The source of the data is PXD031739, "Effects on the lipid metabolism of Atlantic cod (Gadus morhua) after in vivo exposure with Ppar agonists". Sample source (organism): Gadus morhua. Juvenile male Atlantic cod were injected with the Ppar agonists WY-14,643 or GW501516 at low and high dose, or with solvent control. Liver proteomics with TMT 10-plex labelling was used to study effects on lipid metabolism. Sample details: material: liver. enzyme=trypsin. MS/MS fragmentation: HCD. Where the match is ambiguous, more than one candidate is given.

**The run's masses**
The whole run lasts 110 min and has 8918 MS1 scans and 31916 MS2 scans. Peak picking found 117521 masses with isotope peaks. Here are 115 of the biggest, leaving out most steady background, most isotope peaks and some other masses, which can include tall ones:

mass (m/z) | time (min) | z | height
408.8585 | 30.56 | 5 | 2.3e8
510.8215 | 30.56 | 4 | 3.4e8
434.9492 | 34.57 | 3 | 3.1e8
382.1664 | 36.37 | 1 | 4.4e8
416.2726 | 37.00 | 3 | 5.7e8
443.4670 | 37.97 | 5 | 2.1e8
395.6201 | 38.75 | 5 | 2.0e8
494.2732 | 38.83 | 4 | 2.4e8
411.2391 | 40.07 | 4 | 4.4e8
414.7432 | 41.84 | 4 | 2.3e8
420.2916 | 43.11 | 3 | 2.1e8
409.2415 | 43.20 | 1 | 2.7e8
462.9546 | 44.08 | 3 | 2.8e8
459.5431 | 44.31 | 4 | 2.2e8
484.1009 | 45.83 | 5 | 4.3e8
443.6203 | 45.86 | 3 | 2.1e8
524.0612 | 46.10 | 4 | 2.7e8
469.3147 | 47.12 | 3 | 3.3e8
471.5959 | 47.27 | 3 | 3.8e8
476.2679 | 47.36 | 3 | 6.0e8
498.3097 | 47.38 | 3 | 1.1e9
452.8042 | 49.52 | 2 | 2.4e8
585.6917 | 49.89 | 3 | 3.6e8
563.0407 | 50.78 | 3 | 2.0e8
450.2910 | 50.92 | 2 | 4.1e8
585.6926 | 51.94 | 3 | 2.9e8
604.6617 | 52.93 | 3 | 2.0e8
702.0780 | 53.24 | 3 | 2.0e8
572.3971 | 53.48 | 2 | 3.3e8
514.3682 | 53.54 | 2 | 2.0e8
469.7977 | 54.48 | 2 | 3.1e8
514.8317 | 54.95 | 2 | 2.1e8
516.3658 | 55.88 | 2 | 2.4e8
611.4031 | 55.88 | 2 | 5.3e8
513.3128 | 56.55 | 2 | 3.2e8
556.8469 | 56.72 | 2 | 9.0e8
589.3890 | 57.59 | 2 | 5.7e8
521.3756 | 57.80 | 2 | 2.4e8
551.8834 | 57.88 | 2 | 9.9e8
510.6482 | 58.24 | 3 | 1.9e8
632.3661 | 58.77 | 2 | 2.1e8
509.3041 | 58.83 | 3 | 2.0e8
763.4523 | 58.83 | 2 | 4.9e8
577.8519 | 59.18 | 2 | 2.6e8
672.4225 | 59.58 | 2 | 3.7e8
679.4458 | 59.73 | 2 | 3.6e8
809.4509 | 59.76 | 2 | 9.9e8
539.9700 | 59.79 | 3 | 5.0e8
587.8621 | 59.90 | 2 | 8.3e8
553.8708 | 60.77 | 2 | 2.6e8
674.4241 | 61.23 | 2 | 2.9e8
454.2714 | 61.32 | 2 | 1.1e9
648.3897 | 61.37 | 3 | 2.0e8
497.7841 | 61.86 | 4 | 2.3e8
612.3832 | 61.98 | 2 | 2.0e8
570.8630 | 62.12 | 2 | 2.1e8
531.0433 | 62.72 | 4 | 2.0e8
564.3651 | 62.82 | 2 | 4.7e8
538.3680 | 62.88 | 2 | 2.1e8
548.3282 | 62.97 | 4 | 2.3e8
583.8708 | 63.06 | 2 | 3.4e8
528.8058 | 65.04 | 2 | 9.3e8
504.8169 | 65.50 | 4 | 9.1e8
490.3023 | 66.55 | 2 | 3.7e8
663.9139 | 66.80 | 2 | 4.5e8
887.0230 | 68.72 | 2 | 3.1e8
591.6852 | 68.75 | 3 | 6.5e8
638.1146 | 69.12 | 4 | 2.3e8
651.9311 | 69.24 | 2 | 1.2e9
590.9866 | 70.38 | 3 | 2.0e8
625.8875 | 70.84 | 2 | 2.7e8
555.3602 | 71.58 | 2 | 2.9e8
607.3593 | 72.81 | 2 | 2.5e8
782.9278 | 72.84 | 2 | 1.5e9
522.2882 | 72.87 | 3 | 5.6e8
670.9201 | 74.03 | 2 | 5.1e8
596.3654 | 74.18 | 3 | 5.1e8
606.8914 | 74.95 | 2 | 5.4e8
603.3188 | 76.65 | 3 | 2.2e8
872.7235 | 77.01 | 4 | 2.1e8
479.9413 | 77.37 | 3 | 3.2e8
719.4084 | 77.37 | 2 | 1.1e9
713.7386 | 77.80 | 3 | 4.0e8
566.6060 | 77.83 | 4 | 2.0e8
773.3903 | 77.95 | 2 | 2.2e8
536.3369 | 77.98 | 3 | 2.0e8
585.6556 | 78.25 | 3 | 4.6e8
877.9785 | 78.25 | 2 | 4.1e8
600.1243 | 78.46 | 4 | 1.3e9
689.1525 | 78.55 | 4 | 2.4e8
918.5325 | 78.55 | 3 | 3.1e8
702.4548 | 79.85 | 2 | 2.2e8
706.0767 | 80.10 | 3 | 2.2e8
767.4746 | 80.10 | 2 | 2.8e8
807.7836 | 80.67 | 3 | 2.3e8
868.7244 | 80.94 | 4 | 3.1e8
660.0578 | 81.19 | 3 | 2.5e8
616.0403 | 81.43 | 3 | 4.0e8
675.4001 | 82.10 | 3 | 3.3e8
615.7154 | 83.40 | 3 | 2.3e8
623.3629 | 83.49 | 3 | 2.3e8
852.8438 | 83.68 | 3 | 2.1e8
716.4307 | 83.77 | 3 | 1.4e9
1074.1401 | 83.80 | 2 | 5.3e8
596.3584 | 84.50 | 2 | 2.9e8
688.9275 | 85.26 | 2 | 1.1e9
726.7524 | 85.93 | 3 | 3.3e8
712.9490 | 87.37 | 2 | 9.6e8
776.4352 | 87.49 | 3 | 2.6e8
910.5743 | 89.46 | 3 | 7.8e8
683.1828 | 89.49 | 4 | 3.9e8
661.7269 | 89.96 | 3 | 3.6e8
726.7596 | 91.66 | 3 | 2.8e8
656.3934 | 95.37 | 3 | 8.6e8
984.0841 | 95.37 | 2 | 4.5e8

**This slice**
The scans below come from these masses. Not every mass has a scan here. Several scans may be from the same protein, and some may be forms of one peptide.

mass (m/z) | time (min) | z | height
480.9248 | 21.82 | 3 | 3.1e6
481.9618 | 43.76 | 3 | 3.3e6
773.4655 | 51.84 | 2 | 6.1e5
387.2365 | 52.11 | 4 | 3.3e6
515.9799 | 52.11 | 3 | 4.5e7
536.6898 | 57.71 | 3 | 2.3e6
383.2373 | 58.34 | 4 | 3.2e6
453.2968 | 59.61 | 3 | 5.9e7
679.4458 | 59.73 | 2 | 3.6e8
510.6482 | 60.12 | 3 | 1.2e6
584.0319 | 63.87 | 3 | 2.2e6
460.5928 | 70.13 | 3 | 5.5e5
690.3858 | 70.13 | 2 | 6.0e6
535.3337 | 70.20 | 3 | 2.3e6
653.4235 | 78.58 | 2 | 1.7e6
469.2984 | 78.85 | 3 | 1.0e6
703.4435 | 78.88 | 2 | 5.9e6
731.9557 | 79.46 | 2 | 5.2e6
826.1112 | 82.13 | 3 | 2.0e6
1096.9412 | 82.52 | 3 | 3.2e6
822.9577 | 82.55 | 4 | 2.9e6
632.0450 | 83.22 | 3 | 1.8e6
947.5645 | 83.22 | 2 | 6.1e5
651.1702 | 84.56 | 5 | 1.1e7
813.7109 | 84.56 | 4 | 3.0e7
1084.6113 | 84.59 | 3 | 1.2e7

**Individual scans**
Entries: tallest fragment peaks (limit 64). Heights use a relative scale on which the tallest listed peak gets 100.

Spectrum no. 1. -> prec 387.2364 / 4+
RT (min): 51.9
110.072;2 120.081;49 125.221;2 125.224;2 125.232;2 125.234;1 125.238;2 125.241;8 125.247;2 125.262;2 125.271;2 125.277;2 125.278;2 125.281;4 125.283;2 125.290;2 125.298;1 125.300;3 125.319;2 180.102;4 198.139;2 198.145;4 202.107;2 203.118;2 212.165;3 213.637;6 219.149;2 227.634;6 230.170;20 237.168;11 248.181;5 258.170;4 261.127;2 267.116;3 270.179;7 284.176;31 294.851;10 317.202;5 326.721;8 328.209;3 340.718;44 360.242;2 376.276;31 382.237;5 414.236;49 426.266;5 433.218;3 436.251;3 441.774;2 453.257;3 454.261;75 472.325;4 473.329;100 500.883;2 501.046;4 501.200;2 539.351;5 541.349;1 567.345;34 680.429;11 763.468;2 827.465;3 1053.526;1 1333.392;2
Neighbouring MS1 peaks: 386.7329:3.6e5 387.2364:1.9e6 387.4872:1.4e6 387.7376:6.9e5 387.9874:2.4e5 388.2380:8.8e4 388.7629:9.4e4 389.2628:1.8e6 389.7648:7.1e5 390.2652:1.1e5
Likeliest peptide: [+229.1629]-SHILM[+15.9949]FVPK[+229.1629]
Match confidence: very high, 99%
From: Protein disulfide-isomerase (A0A8C5AT94)
Explained peaks:
110.072,immonium H
120.081,immonium F
227.634,b2^2+
230.170,intact tag
237.168,y2^2+
261.127,LM[+15.9949] internal
284.176,b3^2+
317.202,b1
340.718,b4^2+
376.276,y1
414.236,b5^2+
426.266,a2
436.251,b2-18
454.261,b2
473.329,y2
539.351,a3
567.345,b3
680.429,b4
763.468,b5-64
827.465,b5

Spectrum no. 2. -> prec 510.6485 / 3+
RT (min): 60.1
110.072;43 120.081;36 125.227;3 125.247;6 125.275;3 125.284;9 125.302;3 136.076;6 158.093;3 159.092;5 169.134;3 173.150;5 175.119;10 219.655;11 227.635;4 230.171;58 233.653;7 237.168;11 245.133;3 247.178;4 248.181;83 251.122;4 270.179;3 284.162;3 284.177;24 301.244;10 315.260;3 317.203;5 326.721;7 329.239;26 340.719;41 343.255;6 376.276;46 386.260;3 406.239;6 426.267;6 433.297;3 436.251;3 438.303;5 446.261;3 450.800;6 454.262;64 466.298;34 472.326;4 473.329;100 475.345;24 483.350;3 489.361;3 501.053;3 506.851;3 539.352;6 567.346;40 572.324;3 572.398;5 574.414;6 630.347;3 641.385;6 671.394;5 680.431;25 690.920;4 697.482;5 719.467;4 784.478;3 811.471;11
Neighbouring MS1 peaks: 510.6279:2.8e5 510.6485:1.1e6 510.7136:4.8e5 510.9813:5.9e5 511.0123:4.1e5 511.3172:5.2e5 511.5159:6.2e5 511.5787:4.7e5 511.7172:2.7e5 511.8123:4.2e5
Relative to scan 1, this peptide measures about 15.99 Da lighter. The peaks in common include scan 1's b2^2+, b3, b3^2+, b4, b4^2+, y1, y2 and y2^2+. Shifted by that mass, divided by the ion's charge: scan 1's b5 to 811.471, b5^2+ to 406.239.
Likeliest peptide: [+229.1629]-SHILMFVPK[+229.1629]
Match confidence: very high, 99%
From: Protein disulfide-isomerase (A0A8C5AT94)
Explained peaks:
110.072,immonium H
120.081,immonium F
227.635,b2^2+
230.171,intact tag
237.168,y2^2+
245.133,LM internal
284.177,b3^2+
317.203,b1
340.719,b4^2+
376.276,y1
406.239,b5^2+
426.267,a2
436.251,b2-18
454.262,b2
473.329,y2
539.352,a3
567.346,b3
572.398,y3
680.431,b4
719.467,y4
811.471,b5

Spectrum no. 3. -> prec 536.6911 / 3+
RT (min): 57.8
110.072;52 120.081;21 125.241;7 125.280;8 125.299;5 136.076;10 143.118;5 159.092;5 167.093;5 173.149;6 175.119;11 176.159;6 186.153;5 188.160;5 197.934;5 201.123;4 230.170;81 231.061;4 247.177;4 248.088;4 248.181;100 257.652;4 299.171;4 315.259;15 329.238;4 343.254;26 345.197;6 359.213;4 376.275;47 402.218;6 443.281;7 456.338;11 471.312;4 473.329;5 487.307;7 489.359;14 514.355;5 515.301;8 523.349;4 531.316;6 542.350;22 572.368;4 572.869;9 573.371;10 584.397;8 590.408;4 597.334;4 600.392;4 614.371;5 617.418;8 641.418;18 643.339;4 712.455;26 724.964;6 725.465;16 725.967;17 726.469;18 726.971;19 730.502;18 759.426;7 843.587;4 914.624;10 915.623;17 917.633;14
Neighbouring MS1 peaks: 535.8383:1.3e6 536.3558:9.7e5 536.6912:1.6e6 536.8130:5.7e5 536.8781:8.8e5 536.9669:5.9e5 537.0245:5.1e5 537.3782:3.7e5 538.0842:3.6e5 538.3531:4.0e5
Likeliest peptide: [+229.1629]-DGIVLFK[+229.1629]K[+229.1629] at M+1
Match confidence: low, 60%
From: Protein disulfide-isomerase (A0A8C5AT94), if the peptide is right
Explained peaks:
120.081,immonium F
230.170,intact tag
345.197,b1
376.275,y1
402.218,b2
487.307,a3
515.301,b3
614.371,b4

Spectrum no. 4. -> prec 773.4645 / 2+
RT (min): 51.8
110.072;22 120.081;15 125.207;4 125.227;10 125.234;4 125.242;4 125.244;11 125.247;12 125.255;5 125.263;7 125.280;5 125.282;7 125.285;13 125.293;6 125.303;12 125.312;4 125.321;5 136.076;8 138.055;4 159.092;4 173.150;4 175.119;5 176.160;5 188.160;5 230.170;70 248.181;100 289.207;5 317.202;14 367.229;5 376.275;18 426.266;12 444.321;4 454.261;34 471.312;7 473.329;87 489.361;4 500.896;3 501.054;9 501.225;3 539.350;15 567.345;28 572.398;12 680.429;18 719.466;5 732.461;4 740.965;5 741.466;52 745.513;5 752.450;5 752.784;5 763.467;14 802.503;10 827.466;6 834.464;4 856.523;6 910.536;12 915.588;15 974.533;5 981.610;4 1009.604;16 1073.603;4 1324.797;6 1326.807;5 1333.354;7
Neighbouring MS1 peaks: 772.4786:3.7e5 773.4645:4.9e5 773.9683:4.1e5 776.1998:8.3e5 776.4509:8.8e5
Same neutral mass as scan 1, in a different charge state and at about the same time. Shared peaks include that scan's b1, b2, b3, b4, b5, y1 and y2.
Likeliest peptide: [+229.1629]-SHILM[+15.9949]FVPK[+229.1629]
Match confidence: very high, 99%
From: Protein disulfide-isomerase (A0A8C5AT94)
Explained peaks:
110.072,immonium H
120.081,immonium F
230.170,intact tag
289.207,a1
317.202,b1
376.275,y1
426.266,a2
454.261,b2
473.329,y2
539.350,a3
567.345,b3
572.398,y3
680.429,b4
719.466,y4
741.466,precursor-64^2+
763.467,b5-64
802.503,y5-64
827.466,b5
910.536,b6-64
915.588,y6-64
974.533,b6
1009.604,b7-64
1073.603,b7

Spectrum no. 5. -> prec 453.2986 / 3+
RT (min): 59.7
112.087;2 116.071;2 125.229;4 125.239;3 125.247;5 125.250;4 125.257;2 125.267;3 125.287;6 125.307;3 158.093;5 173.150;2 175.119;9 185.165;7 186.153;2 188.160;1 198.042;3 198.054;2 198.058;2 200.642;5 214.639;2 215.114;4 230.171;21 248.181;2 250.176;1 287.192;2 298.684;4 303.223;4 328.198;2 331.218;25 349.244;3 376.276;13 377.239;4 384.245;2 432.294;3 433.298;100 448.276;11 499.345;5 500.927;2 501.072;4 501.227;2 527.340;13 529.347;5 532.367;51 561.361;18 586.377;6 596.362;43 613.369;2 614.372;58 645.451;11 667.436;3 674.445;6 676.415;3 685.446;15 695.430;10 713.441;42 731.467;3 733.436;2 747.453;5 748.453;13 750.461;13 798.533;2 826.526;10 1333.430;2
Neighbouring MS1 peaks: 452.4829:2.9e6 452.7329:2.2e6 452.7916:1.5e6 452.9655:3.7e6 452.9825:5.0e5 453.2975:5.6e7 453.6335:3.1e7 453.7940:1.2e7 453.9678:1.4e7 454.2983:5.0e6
Likeliest peptide: [+229.1629]-TPVSVLVGK[+229.1629]
Match confidence: very high, 99%
From: Protein disulfide-isomerase (A0A8C5AT94)
Explained peaks:
230.171,intact tag
303.223,a1
331.218,b1
376.276,y1
433.298,y2
499.345,a3
527.340,b3
532.367,y3
586.377,a4
596.362,b4-18
614.372,b4
645.451,y4
685.446,a5
695.430,b5-18
713.441,b5
798.533,a6
826.526,b6

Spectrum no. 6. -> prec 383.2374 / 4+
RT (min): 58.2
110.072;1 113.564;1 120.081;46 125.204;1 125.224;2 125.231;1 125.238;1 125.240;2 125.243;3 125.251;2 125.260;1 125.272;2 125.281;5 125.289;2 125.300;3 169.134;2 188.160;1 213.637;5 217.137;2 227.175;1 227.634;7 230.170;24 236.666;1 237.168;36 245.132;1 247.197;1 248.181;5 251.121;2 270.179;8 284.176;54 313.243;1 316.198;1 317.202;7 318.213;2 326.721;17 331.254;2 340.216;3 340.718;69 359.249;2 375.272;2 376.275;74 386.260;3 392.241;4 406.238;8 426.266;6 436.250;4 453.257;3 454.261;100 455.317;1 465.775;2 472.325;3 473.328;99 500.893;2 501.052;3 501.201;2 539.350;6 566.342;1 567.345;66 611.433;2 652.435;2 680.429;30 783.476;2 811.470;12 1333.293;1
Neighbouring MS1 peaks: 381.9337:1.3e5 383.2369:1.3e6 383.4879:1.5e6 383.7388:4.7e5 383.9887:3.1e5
Same neutral mass as scan 2, at another charge, but 2 min earlier. Shared peaks include scan 2's b3^2+, b4, b4^2+, b5, b5^2+, y1, y2 and y2^2+.
Likeliest peptide: [+229.1629]-SHILMFVPK[+229.1629]
Match confidence: very high, 99%
From: Protein disulfide-isomerase (A0A8C5AT94)
Explained peaks:
110.072,immonium H
120.081,immonium F
217.137,LM-28 internal
227.175,IL internal
227.634,b2^2+
230.170,intact tag
237.168,y2^2+
245.132,LM internal
284.176,b3^2+
317.202,b1
340.718,b4^2+
359.249,y1-17
376.275,y1
406.238,b5^2+
426.266,a2
436.250,b2-18
454.261,b2
455.317,y2-18
473.328,y2
539.350,a3
567.345,b3
652.435,a4
680.429,b4
783.476,a5
811.470,b5

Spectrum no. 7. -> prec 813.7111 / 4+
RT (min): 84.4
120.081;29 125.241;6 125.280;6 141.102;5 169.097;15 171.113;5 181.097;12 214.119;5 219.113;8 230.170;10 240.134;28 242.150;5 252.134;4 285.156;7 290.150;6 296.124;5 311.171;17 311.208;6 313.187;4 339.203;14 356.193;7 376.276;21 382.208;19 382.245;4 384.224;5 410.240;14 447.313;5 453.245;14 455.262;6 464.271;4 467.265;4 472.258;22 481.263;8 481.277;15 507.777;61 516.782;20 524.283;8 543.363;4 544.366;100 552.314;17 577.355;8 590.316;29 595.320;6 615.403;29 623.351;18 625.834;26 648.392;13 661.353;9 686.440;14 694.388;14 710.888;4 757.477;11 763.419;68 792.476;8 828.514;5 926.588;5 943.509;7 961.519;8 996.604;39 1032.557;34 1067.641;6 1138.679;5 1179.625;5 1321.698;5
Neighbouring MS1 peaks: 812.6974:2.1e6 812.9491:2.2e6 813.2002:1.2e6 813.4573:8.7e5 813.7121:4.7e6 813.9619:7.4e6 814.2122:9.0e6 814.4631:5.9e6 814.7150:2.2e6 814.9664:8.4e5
Likeliest peptide: [+229.1629]-AYLADPTAFAAVAAPAAVAAAAAPAAAAAPAK[+229.1629]
Match confidence: very high, 99%
From: 60S acidic ribosomal protein P0 (rplp0, A0A8C5A6Z5)
Explained peaks:
120.081,immonium F
141.102,AP-28 internal
169.097,AP internal
171.113,AV internal
214.119,AAA internal
219.113,AF internal
230.170,intact tag
240.134,AAP internal
242.150,AAV internal
285.156,AAAA internal
290.150,AFA internal
311.171,AAPA internal
313.187,AAVA internal
339.203,VAAP internal
376.276,y1
382.208,PAAAA internal
410.240,PAAVA internal
447.313,y2
453.245,PAAAAA internal
464.271,b2
481.277,PAAVAA internal
544.366,y3
577.355,b3
615.403,y4
648.392,b4
686.440,y5
757.477,y6
763.419,b5
828.514,y7
943.509,b7-18
961.519,b7
996.604,y9
1032.557,b8
1067.641,y10
1138.679,y11
1179.625,b9
1321.698,b11

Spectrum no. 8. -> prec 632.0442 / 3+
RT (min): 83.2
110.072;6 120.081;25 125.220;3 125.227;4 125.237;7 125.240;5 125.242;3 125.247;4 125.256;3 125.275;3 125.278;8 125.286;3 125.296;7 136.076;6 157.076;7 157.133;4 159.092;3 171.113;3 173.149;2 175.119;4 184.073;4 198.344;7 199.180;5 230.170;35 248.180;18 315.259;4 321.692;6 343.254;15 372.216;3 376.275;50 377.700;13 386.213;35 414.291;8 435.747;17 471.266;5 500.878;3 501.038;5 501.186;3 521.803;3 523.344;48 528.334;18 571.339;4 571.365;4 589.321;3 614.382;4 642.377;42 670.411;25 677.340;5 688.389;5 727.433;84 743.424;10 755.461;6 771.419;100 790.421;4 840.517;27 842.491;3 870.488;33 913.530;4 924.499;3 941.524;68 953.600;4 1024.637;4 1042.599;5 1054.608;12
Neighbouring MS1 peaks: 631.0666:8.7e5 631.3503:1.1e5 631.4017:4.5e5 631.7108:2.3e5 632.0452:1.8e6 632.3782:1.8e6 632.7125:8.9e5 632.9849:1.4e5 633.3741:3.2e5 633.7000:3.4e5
Likeliest peptide: [+229.1629]-IANNEVAIIGFFK[+229.1629]
Match confidence: very high, 99%
From: Protein disulfide-isomerase (A0A8C5AT94)
Explained peaks:
120.081,immonium F
171.113,VA internal
230.170,intact tag
315.259,a1
343.254,b1
376.275,y1
414.291,b2
523.344,y2
528.334,b3
614.382,a4
642.377,b4
670.411,y3
727.433,y4
743.424,a5
771.419,b5
840.517,y5
842.491,a6
870.488,b6
913.530,a7
924.499,b7-17
941.524,b7
953.600,y6
1024.637,y7
1054.608,b8

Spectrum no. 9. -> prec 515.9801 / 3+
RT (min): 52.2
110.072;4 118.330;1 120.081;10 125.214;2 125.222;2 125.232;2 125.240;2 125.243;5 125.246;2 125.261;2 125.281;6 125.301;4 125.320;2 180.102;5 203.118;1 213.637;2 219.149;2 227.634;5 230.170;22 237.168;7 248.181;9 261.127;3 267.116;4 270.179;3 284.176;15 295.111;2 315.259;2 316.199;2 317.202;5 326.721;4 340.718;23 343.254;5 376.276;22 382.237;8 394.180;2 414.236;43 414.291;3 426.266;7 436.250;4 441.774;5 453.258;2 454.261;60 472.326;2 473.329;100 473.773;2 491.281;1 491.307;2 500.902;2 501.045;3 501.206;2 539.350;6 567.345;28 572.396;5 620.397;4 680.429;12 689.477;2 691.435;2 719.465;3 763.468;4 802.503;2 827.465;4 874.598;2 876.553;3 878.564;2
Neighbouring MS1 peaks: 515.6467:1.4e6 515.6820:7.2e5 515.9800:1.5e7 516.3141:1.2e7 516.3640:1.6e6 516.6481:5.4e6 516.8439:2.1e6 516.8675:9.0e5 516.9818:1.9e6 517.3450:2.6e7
Same neutral mass as scan 1, at another charge and at about the same time. Recurring here: that scan's b3^2+, b4, b4^2+, b5, b5^2+, y1, y2 and y2^2+.
Likeliest peptide: [+229.1629]-SHILM[+15.9949]FVPK[+229.1629]
Match confidence: very high, 99%
From: Protein disulfide-isomerase (A0A8C5AT94)
Explained peaks:
110.072,immonium H
120.081,immonium F
227.634,b2^2+
230.170,intact tag
237.168,y2^2+
261.127,LM[+15.9949] internal
267.116,M[+15.9949]F-28 internal
284.176,b3^2+
295.111,M[+15.9949]F internal
317.202,b1
340.718,b4^2+
376.276,y1
394.180,M[+15.9949]FV internal
414.236,b5^2+
426.266,a2
436.250,b2-18
454.261,b2
473.329,y2
539.350,a3
567.345,b3
572.396,y3
680.429,b4
719.465,y4
763.468,b5-64
802.503,y5-64
827.465,b5

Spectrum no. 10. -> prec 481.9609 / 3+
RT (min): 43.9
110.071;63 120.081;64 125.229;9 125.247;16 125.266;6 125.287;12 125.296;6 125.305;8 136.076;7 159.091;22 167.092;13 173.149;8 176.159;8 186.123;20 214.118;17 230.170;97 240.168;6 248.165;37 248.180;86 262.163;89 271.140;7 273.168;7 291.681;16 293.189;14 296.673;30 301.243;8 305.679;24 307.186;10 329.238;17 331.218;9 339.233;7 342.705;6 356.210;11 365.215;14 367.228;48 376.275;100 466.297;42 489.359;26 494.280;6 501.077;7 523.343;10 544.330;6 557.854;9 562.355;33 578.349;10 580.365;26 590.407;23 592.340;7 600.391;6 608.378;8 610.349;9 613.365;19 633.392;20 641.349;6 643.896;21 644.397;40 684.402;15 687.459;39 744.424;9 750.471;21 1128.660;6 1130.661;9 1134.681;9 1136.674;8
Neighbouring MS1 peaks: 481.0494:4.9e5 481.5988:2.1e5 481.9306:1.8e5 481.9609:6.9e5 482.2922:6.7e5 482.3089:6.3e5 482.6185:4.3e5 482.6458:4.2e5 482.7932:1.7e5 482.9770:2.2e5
Likeliest peptide: [+229.1629]-VH[+57.0215]SFPTLK[+229.1629]
Match confidence: low, 60%
From: Protein disulfide-isomerase (A0A8C5AT94), if the peptide is right
Explained peaks:
110.071,immonium H
120.081,immonium F
230.170,intact tag
262.163,b2^2+
296.673,b3-18^2+
301.243,a1
305.679,b3^2+
329.238,b1
376.275,y1
489.359,y2
590.407,y3
592.340,b3-18
610.349,b3
687.459,y4

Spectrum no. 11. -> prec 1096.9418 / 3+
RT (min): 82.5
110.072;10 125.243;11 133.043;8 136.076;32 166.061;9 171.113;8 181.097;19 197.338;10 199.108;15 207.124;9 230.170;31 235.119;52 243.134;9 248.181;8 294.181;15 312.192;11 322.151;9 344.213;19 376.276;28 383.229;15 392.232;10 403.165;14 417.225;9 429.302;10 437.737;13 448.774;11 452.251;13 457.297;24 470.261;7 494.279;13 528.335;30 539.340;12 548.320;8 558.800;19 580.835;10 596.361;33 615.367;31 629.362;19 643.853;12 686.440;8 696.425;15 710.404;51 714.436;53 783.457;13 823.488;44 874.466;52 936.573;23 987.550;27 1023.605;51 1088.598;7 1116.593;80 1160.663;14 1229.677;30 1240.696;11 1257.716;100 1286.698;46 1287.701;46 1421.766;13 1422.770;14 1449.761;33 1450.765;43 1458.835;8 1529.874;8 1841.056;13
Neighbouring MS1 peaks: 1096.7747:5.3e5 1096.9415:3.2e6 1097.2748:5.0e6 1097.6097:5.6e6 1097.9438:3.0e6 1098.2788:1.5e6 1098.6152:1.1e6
Likeliest peptide: [+229.1629]-NIASVC[+57.0215]LEIGYPTLASIPHSIINGYK[+229.1629]
Match confidence: very high, 99%
From: 60S acidic ribosomal protein P0 (rplp0, A0A8C5A6Z5)
Explained peaks:
110.072,immonium H
133.043,immonium C(cam)
136.076,immonium Y
171.113,IG internal
181.097,PT-18 internal
199.108,PT internal
207.124,PH-28 internal
230.170,intact tag
235.119,PH internal
243.134,LE internal
294.181,PTL-18 internal
312.192,PTL internal
322.151,PHS internal
344.213,b1
376.276,y1
383.229,PTLA internal
403.165,C[+57.0215]LE internal
429.302,a2
457.297,b2
470.261,PTLAS internal
528.335,b3
539.340,y2
548.320,PHSII internal
580.835,y8^2+
596.361,y3
615.367,b4
629.362,y9^2+
686.440,a5
696.425,b5-18
710.404,y4
714.436,b5
823.488,y5
874.466,b6
936.573,y6
987.550,b7
1023.605,y7
1088.598,a8
1116.593,b8
1160.663,y8
1229.677,b9
1240.696,y9-17
1257.716,y9
1286.698,b10
1287.701,b10 isotope
1421.766,a11
1422.770,a11 isotope
1449.761,b11
1450.765,b11 isotope

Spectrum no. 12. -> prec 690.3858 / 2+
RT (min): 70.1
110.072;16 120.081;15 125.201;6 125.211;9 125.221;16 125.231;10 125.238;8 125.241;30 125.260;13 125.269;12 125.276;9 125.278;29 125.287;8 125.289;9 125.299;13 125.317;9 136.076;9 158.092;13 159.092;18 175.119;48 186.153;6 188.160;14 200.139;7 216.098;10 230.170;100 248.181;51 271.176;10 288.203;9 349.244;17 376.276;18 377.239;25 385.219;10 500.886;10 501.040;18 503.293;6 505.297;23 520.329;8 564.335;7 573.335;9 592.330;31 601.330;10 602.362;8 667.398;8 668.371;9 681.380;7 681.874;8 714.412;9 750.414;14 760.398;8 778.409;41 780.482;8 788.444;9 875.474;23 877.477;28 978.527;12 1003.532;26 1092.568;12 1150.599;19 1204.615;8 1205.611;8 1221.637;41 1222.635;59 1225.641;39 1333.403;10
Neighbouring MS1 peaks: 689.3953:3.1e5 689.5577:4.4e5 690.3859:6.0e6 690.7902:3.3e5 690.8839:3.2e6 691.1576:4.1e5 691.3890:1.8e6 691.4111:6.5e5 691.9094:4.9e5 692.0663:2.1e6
Likeliest peptide: [+229.1629]-FQSWVTNLR
Match confidence: very high, 99%
From: Serpin family A member 10 (SERPINA10, A0A8C4ZBR3)
Explained peaks:
120.081,immonium F
158.092,y1-17
159.092,immonium W
175.119,y1
230.170,intact tag
271.176,y2-17
288.203,y2
349.244,a1
377.239,b1
385.219,y3-17
503.293,y4
505.297,b2
564.335,a3
592.330,b3
602.362,y5
681.380,precursor-18^2+
681.874,precursor-17^2+
750.414,a4
760.398,b4-18
778.409,b4
788.444,y6
875.474,y7
877.477,b5
978.527,b6
1003.532,y8
1092.568,b7

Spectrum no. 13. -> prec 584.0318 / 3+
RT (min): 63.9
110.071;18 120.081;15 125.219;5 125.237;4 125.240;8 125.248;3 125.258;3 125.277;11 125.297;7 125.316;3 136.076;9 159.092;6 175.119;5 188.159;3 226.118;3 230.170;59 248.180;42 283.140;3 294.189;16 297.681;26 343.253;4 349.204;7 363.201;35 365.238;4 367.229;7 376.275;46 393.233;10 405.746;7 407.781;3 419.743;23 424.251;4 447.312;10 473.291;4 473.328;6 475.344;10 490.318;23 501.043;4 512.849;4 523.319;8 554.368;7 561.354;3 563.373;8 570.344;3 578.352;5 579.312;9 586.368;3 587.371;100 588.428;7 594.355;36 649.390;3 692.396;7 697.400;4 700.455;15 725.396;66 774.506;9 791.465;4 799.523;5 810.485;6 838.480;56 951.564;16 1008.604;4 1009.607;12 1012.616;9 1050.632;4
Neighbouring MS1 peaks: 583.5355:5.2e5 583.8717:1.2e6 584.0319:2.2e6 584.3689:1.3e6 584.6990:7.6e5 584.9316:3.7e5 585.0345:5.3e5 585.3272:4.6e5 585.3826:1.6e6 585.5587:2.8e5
Likeliest peptide: [+229.1629]-HGVAMLIVLPNK[+229.1629]
Match confidence: very high, 99%
From: Serpin family A member 10 (SERPINA10, A0A8C4ZBR3)
Explained peaks:
110.071,immonium H
230.170,intact tag
294.189,y3^2+
297.681,b4^2+
363.201,b5^2+
367.229,b1
376.275,y1
419.743,b6^2+
424.251,b2
473.291,y2-17
490.318,y2
523.319,b3
570.344,y3-17
578.352,precursor-17^3+
587.371,y3
594.355,b4
697.400,a5
700.455,y4
725.396,b5
799.523,y5
810.485,a6
838.480,b6
951.564,b7
1050.632,b8

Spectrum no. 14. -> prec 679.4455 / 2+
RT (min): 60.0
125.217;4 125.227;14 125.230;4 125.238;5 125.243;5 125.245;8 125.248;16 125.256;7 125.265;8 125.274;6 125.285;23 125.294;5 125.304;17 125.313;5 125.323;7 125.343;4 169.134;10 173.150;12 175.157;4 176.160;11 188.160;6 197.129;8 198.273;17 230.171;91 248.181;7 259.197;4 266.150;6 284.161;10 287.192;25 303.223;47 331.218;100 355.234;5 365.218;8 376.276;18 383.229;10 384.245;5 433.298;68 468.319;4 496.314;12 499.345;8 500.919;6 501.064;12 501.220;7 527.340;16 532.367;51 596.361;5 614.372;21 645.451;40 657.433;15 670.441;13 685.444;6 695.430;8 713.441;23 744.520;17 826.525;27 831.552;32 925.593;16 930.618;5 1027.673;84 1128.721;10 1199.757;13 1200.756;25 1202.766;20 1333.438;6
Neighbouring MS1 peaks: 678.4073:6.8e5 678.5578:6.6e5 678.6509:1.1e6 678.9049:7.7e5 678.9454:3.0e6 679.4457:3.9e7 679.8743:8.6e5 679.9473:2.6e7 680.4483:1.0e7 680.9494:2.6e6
The same neutral mass as scan 5, in a different charge state and at about the same time. The peaks in common include scan 5's b3, b4, b5, b6, y1, y2, y3 and y4.
Likeliest peptide: [+229.1629]-TPVSVLVGK[+229.1629]
Match confidence: very high, 99%
From: Protein disulfide-isomerase (A0A8C5AT94)
Explained peaks:
169.134,PV-28 internal
197.129,PV internal
230.171,intact tag
266.150,PVS-18 internal
284.161,PVS internal
303.223,a1
331.218,b1
376.276,y1
383.229,PVSV internal
433.298,y2
496.314,PVSVL internal
499.345,a3
527.340,b3
532.367,y3
596.361,b4-18
614.372,b4
645.451,y4
670.441,precursor-18^2+
685.444,a5
695.430,b5-18
713.441,b5
744.520,y5
826.525,b6
831.552,y6
925.593,b7
930.618,y7
1027.673,y8

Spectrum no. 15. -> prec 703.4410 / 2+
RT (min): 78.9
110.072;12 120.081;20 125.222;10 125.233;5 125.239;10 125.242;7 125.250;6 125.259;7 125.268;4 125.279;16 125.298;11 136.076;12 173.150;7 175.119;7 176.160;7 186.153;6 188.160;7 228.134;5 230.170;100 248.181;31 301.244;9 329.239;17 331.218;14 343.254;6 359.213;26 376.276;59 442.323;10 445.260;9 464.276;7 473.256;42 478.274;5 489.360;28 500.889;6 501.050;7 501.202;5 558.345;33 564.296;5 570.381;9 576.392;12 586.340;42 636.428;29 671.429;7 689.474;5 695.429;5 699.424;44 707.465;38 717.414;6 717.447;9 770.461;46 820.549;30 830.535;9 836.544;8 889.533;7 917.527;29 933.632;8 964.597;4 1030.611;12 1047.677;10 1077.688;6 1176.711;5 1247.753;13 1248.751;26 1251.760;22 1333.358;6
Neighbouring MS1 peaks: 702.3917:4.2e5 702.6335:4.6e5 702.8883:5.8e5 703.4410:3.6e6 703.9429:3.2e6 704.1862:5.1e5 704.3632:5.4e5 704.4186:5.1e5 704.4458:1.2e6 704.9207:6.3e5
Likeliest peptide: [+229.1629]-ENILAFIK[+229.1629]
Match confidence: high, 90%
From: Protein disulfide-isomerase (A0A8C5AT94)
Explained peaks:
120.081,immonium F
228.134,NI internal
230.170,intact tag
331.218,a1
359.213,b1
376.276,y1
445.260,a2
473.256,b2
489.360,y2
558.345,a3
586.340,b3
636.428,y3
671.429,a4
699.424,b4
707.465,y4
770.461,b5
820.549,y5
889.533,a6
917.527,b6
933.632,y6
1030.611,b7
1047.677,y7

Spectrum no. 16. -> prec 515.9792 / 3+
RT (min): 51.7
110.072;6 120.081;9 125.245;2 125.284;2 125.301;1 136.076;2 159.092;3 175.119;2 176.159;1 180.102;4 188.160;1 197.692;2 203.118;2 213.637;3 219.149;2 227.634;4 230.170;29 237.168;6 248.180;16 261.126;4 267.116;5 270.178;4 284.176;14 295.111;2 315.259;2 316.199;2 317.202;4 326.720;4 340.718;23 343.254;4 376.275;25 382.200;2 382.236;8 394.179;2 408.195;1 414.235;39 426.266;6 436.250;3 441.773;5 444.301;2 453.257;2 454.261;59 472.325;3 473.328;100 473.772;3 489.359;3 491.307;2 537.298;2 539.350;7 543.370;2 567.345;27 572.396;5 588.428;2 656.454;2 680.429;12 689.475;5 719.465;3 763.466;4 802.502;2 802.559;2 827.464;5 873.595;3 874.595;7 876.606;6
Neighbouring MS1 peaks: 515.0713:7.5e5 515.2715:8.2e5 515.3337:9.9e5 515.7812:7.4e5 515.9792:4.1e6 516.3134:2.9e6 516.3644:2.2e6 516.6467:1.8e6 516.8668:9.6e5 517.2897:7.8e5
The same neutral mass as scan 1, at another charge and at about the same time. Recurring here: scan 1's b3^2+, b4, b4^2+, b5, b5^2+, y1, y2 and y2^2+.
Likeliest peptide: [+229.1629]-SHILM[+15.9949]FVPK[+229.1629]
Match confidence: very high, 99%
From: Protein disulfide-isomerase (A0A8C5AT94)
Explained peaks:
110.072,immonium H
120.081,immonium F
227.634,b2^2+
230.170,intact tag
237.168,y2^2+
261.126,LM[+15.9949] internal
267.116,M[+15.9949]F-28 internal
284.176,b3^2+
295.111,M[+15.9949]F internal
317.202,b1
340.718,b4^2+
376.275,y1
394.179,M[+15.9949]FV internal
408.195,LM[+15.9949]F internal
414.235,b5^2+
426.266,a2
436.250,b2-18
454.261,b2
473.328,y2
537.298,b7^2+
539.350,a3
567.345,b3
572.396,y3
680.429,b4
719.465,y4
763.466,b5-64
802.502,y5-64
827.464,b5

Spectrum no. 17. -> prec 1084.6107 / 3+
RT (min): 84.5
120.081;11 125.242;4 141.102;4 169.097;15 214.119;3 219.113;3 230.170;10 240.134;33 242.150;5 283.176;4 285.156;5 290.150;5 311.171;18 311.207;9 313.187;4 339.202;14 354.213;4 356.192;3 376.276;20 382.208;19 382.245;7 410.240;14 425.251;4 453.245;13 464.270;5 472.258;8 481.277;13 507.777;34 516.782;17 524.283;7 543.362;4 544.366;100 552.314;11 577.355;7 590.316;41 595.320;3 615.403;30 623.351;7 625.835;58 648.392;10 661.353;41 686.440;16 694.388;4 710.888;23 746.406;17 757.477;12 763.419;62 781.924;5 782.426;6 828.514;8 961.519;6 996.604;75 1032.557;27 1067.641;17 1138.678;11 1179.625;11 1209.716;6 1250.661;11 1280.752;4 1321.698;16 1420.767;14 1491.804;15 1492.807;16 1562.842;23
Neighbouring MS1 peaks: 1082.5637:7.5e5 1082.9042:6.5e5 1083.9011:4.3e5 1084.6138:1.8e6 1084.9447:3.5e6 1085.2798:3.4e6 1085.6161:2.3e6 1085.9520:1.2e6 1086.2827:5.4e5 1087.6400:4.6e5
Same neutral mass as scan 7, at another charge and at about the same time. The peaks in common include scan 7's y3, y4, y5, y6, y7, y9, y10 and y11.
Likeliest peptide: [+229.1629]-AYLADPTAFAAVAAPAAVAAAAAPAAAAAPAK[+229.1629]
Match confidence: very high, 99%
From: 60S acidic ribosomal protein P0 (rplp0, A0A8C5A6Z5)
Explained peaks:
120.081,immonium F
141.102,AP-28 internal
169.097,AP internal
214.119,AAA internal
219.113,AF internal
230.170,intact tag
240.134,AAP internal
242.150,AAV internal
285.156,AAAA internal
290.150,AFA internal
311.171,AAPA internal
313.187,AAVA internal
339.202,VAAP internal
376.276,y1
382.208,PAAAA internal
410.240,PAAVA internal
453.245,PAAAAA internal
464.270,b2
481.277,PAAVAA internal
544.366,y3
577.355,b3
615.403,y4
648.392,b4
686.440,y5
757.477,y6
763.419,b5
828.514,y7
961.519,b7
996.604,y9
1032.557,b8
1067.641,y10
1138.678,y11
1179.625,b9
1209.716,y12
1250.661,b10
1280.752,y13
1321.698,b11
1420.767,b12
1491.804,b13
1492.807,b13 isotope
1562.842,b14

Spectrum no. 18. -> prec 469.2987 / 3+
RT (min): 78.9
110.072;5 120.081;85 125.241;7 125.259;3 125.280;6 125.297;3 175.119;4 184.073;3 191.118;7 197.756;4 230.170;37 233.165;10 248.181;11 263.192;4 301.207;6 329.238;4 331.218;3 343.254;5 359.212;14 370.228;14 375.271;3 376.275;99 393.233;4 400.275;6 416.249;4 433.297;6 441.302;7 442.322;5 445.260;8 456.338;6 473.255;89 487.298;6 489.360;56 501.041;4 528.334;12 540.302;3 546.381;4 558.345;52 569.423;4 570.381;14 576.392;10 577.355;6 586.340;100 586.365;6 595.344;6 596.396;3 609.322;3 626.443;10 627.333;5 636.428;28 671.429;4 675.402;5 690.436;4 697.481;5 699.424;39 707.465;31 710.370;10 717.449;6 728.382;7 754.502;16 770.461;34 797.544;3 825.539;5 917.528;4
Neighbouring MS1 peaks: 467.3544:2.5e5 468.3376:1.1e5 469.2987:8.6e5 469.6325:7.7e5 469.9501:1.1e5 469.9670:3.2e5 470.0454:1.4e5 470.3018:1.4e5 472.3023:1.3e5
Same neutral mass as scan 15, in a different charge state and at about the same time. Recurring here: that scan's b3, b4, b5, b6, y1, y2, y3 and y4.
Likeliest peptide: [+229.1629]-ENILAFIK[+229.1629]
Match confidence: very high, 99%
From: Protein disulfide-isomerase (A0A8C5AT94)
Explained peaks:
120.081,immonium F
230.170,intact tag
331.218,a1
359.212,b1
376.275,y1
445.260,a2
473.255,b2
489.360,y2
558.345,a3
586.340,b3
636.428,y3
671.429,a4
690.436,y4-17
699.424,b4
707.465,y4
770.461,b5
917.528,b6

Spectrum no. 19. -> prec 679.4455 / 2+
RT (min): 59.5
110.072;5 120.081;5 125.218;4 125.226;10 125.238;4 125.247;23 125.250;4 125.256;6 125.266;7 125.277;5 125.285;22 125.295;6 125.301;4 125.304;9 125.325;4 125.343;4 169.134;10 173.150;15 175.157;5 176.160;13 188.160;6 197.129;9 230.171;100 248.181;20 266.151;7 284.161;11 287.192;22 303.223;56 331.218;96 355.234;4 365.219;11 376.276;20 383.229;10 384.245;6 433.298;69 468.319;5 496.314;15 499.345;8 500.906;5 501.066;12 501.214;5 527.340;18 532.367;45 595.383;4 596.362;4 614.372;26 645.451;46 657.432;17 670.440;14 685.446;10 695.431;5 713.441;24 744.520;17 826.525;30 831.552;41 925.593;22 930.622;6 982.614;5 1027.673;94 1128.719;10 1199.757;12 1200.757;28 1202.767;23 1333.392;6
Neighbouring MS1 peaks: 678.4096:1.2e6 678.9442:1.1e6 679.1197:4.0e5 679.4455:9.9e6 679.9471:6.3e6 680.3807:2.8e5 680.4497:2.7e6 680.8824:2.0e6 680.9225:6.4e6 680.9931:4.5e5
Same precursor as scan 14. Shared peaks include scan 14's y1, y2, y3, y4, y5, y6, y7 and y8.
Likeliest peptide: [+229.1629]-TPVSVLVGK[+229.1629]
Match confidence: very high, 99%
From: Protein disulfide-isomerase (A0A8C5AT94)
Explained peaks:
169.134,PV-28 internal
197.129,PV internal
230.171,intact tag
266.151,PVS-18 internal
284.161,PVS internal
303.223,a1
331.218,b1
376.276,y1
383.229,PVSV internal
433.298,y2
496.314,PVSVL internal
499.345,a3
527.340,b3
532.367,y3
595.383,PVSVLV internal
596.362,b4-18
614.372,b4
645.451,y4
670.440,precursor-18^2+
685.446,a5
695.431,b5-18
713.441,b5
744.520,y5
826.525,b6
831.552,y6
925.593,b7
930.622,y7
982.614,b8
1027.673,y8

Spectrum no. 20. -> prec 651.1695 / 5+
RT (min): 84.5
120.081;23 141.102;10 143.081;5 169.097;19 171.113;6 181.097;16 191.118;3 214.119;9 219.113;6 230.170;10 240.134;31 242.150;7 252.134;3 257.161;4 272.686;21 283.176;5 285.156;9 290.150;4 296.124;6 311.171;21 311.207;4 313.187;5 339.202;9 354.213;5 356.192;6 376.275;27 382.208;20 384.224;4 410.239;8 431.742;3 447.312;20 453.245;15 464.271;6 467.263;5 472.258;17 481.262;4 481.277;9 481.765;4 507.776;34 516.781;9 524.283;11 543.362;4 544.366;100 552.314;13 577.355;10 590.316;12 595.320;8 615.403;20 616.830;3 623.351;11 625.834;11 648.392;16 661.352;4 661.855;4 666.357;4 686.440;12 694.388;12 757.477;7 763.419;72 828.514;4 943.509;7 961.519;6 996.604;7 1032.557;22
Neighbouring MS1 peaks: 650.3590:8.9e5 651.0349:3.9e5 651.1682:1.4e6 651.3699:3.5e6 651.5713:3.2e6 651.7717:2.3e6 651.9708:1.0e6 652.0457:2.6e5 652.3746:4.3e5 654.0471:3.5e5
Same neutral mass as scan 17, in a different charge state and at about the same time. Shared peaks include that scan's b8, y1, y3, y4, y5, y6, y7 and y9.
Likeliest peptide: [+229.1629]-AYLADPTAFAAVAAPAAVAAAAAPAAAAAPAK[+229.1629]
Match confidence: high, 90%
From: 60S acidic ribosomal protein P0 (rplp0, A0A8C5A6Z5)
Explained peaks:
120.081,immonium F
141.102,AP-28 internal
143.081,AA internal
169.097,AP internal
171.113,AV internal
191.118,AF-28 internal
214.119,AAA internal
219.113,AF internal
230.170,intact tag
240.134,AAP internal
242.150,AAV internal
272.686,y3^2+
285.156,AAAA internal
290.150,AFA internal
311.171,AAPA internal
313.187,AAVA internal
339.202,VAAP internal
376.275,y1
382.208,PAAAA internal
410.239,PAAVA internal
447.312,y2
453.245,PAAAAA internal
464.271,b2
481.277,PAAVAA internal
544.366,y3
577.355,b3
615.403,y4
648.392,b4
686.440,y5
757.477,y6
763.419,b5
828.514,y7
943.509,b7-18
961.519,b7
996.604,y9
1032.557,b8

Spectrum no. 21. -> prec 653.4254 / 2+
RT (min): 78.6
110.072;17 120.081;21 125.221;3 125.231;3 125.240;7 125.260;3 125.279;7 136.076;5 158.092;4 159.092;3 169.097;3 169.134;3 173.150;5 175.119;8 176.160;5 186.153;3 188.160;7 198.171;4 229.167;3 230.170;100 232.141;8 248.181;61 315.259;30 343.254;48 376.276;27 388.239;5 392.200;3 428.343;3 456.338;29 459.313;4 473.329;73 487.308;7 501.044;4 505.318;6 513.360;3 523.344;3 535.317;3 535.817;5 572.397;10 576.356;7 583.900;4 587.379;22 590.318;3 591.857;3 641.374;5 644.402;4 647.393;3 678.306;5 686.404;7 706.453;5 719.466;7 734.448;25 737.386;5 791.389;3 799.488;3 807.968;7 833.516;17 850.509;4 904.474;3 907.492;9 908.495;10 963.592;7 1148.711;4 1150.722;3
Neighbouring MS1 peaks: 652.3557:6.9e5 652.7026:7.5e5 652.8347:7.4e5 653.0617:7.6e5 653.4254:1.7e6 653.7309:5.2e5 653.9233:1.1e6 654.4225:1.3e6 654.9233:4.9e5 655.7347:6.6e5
Compared with scan 6, the neutral mass is about 224.08 Da lighter. Shared peaks include that scan's y1 and y2. Moved by the same mass: scan 6's b3 to 343.254 (b1 here), b4 to 456.338 (b2 here), b5 to 587.379 (b3 here).
Likeliest peptide: [+229.1629]-ILMFVPK[+229.1629]
Match confidence: very high, 99%
From: Protein disulfide-isomerase (A0A8C5AT94)
Explained peaks:
120.081,immonium F
230.170,intact tag
315.259,a1
343.254,b1
376.276,y1
392.200,LMF internal
428.343,a2
456.338,b2
473.329,y2
572.397,y3
587.379,b3
706.453,a4
719.466,y4
734.448,b4
833.516,b5
850.509,y5
963.592,y6

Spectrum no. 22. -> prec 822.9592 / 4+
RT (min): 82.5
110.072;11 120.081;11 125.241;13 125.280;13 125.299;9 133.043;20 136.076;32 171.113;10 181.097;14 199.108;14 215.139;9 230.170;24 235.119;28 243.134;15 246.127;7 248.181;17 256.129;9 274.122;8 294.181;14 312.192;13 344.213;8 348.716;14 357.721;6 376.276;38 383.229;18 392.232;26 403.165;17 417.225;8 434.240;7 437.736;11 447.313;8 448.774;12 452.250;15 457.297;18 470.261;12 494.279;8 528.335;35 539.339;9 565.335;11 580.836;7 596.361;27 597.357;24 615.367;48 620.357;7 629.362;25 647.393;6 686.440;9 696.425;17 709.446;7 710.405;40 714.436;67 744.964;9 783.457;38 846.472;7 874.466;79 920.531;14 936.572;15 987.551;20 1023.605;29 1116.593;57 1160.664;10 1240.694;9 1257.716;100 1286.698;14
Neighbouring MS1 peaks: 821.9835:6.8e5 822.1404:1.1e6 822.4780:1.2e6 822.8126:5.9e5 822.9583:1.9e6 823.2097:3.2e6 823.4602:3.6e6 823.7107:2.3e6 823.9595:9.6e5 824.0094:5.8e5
The same neutral mass as scan 11, in a different charge state and at about the same time. The peaks in common include that scan's y3, y4, y6, y7, y8, y8^2+, y9 and y9^2+.
Likeliest peptide: [+229.1629]-NIASVC[+57.0215]LEIGYPTLASIPHSIINGYK[+229.1629]
Match confidence: very high, 99%
From: 60S acidic ribosomal protein P0 (rplp0, A0A8C5A6Z5)
Explained peaks:
110.072,immonium H
133.043,immonium C(cam)
136.076,immonium Y
171.113,IG internal
181.097,PT-18 internal
199.108,PT internal
215.139,TL internal
230.170,intact tag
235.119,PH internal
243.134,LE internal
246.127,C[+57.0215]L-28 internal
274.122,C[+57.0215]L internal
294.181,PTL-18 internal
312.192,PTL internal
344.213,b1
376.276,y1
383.229,PTLA internal
403.165,C[+57.0215]LE internal
457.297,b2
470.261,PTLAS internal
528.335,b3
539.339,y2
580.836,y8^2+
596.361,y3
597.357,b4-18
615.367,b4
620.357,y9-18^2+
629.362,y9^2+
686.440,a5
696.425,b5-18
710.405,y4
714.436,b5
846.472,a6
874.466,b6
920.531,y15^2+
936.572,y6
987.551,b7
1023.605,y7
1116.593,b8
1160.664,y8
1240.694,y9-17
1257.716,y9
1286.698,b10

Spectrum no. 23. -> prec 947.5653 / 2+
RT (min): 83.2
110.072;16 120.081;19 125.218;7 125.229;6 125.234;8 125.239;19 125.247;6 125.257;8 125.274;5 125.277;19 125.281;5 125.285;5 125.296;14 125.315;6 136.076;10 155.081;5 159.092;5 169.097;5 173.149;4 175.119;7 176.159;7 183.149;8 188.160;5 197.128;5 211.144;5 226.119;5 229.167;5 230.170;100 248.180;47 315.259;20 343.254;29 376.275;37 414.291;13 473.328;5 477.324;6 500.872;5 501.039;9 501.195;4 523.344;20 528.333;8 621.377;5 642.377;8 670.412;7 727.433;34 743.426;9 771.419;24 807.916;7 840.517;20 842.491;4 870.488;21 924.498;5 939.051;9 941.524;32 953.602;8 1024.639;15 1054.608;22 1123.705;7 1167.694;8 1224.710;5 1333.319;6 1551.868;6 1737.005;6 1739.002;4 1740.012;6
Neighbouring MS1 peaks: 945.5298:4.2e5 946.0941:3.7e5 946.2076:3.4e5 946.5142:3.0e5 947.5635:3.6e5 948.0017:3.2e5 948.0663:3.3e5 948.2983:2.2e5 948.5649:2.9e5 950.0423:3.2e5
The same neutral mass as scan 8, at another charge and at about the same time. Recurring here: scan 8's b8, y1, y2, y3, y4, y5, y6 and y7.
Likeliest peptide: [+229.1629]-IANNEVAIIGFFK[+229.1629]
Match confidence: very high, 99%
From: Protein disulfide-isomerase (A0A8C5AT94)
Explained peaks:
120.081,immonium F
230.170,intact tag
315.259,a1
343.254,b1
376.275,y1
414.291,b2
523.344,y2
528.333,b3
642.377,b4
670.412,y3
727.433,y4
743.426,a5
771.419,b5
840.517,y5
842.491,a6
870.488,b6
924.498,b7-17
939.051,precursor-17^2+
941.524,b7
953.602,y6
1024.639,y7
1054.608,b8
1123.705,y8
1167.694,b9
1224.710,b10
1551.868,y12

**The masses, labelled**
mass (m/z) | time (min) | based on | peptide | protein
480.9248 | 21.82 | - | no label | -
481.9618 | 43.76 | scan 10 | [+229.1629]-VH[+57.0215]SFPTLK[+229.1629] (uncertain) | Protein disulfide-isomerase (A0A8C5AT94), if the peptide is right
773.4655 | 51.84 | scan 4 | [+229.1629]-SHILM[+15.9949]FVPK[+229.1629] | Protein disulfide-isomerase (A0A8C5AT94)
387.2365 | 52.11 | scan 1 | [+229.1629]-SHILM[+15.9949]FVPK[+229.1629] | Protein disulfide-isomerase (A0A8C5AT94)
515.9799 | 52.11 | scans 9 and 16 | [+229.1629]-SHILM[+15.9949]FVPK[+229.1629] | Protein disulfide-isomerase (A0A8C5AT94)
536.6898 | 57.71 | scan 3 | [+229.1629]-DGIVLFK[+229.1629]K[+229.1629] at M+1 (uncertain) | Protein disulfide-isomerase (A0A8C5AT94), if the peptide is right
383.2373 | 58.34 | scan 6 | [+229.1629]-SHILMFVPK[+229.1629] | Protein disulfide-isomerase (A0A8C5AT94)
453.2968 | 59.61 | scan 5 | [+229.1629]-TPVSVLVGK[+229.1629] | Protein disulfide-isomerase (A0A8C5AT94)
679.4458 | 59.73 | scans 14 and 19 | [+229.1629]-TPVSVLVGK[+229.1629] | Protein disulfide-isomerase (A0A8C5AT94)
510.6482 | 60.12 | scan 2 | [+229.1629]-SHILMFVPK[+229.1629] | Protein disulfide-isomerase (A0A8C5AT94)
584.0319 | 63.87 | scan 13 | [+229.1629]-HGVAMLIVLPNK[+229.1629] | SERPINA10
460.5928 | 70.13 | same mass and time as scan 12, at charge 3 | [+229.1629]-FQSWVTNLR | SERPINA10
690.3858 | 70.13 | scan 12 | [+229.1629]-FQSWVTNLR | SERPINA10
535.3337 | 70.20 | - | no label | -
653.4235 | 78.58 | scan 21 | [+229.1629]-ILMFVPK[+229.1629] | Protein disulfide-isomerase (A0A8C5AT94)
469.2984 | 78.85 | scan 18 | [+229.1629]-ENILAFIK[+229.1629] | Protein disulfide-isomerase (A0A8C5AT94)
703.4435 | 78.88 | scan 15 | [+229.1629]-ENILAFIK[+229.1629] | Protein disulfide-isomerase (A0A8C5AT94)
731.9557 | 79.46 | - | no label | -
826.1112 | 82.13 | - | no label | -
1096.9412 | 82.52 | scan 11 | [+229.1629]-NIASVC[+57.0215]LEIGYPTLASIPHSIINGYK[+229.1629] | rplp0
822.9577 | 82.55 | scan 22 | [+229.1629]-NIASVC[+57.0215]LEIGYPTLASIPHSIINGYK[+229.1629] | rplp0
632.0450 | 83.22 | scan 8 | [+229.1629]-IANNEVAIIGFFK[+229.1629] | Protein disulfide-isomerase (A0A8C5AT94)
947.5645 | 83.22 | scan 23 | [+229.1629]-IANNEVAIIGFFK[+229.1629] | Protein disulfide-isomerase (A0A8C5AT94)
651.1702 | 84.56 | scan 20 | [+229.1629]-AYLADPTAFAAVAAPAAVAAAAAPAAAAAPAK[+229.1629] | rplp0
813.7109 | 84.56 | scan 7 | [+229.1629]-AYLADPTAFAAVAAPAAVAAAAAPAAAAAPAK[+229.1629] | rplp0
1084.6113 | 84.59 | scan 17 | [+229.1629]-AYLADPTAFAAVAAPAAVAAAAAPAAAAAPAK[+229.1629] | rplp0

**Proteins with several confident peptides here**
- Scans 1, 2, 4, 5, 6, 8, 9, 14, 15, 16, 18, 19, 21 and 23: 5 peptides of Protein disulfide-isomerase (A0A8C5AT94). These scans cover residues 148-160, 221-228, 253-261 and 365-373 of its 561 residues. Scans 3 and 10 may belong here too.
- Scans 7, 11, 17, 20 and 22: 2 peptides of 60S acidic ribosomal protein P0 (rplp0, A0A8C5A6Z5). These scans cover residues 221-246 and 267-298 of its 318 residues.
- Scans 12 and 13: 2 peptides of Serpin family A member 10 (SERPINA10, A0A8C4ZBR3). These scans cover residues 259-270 and 286-294 of its 408 residues.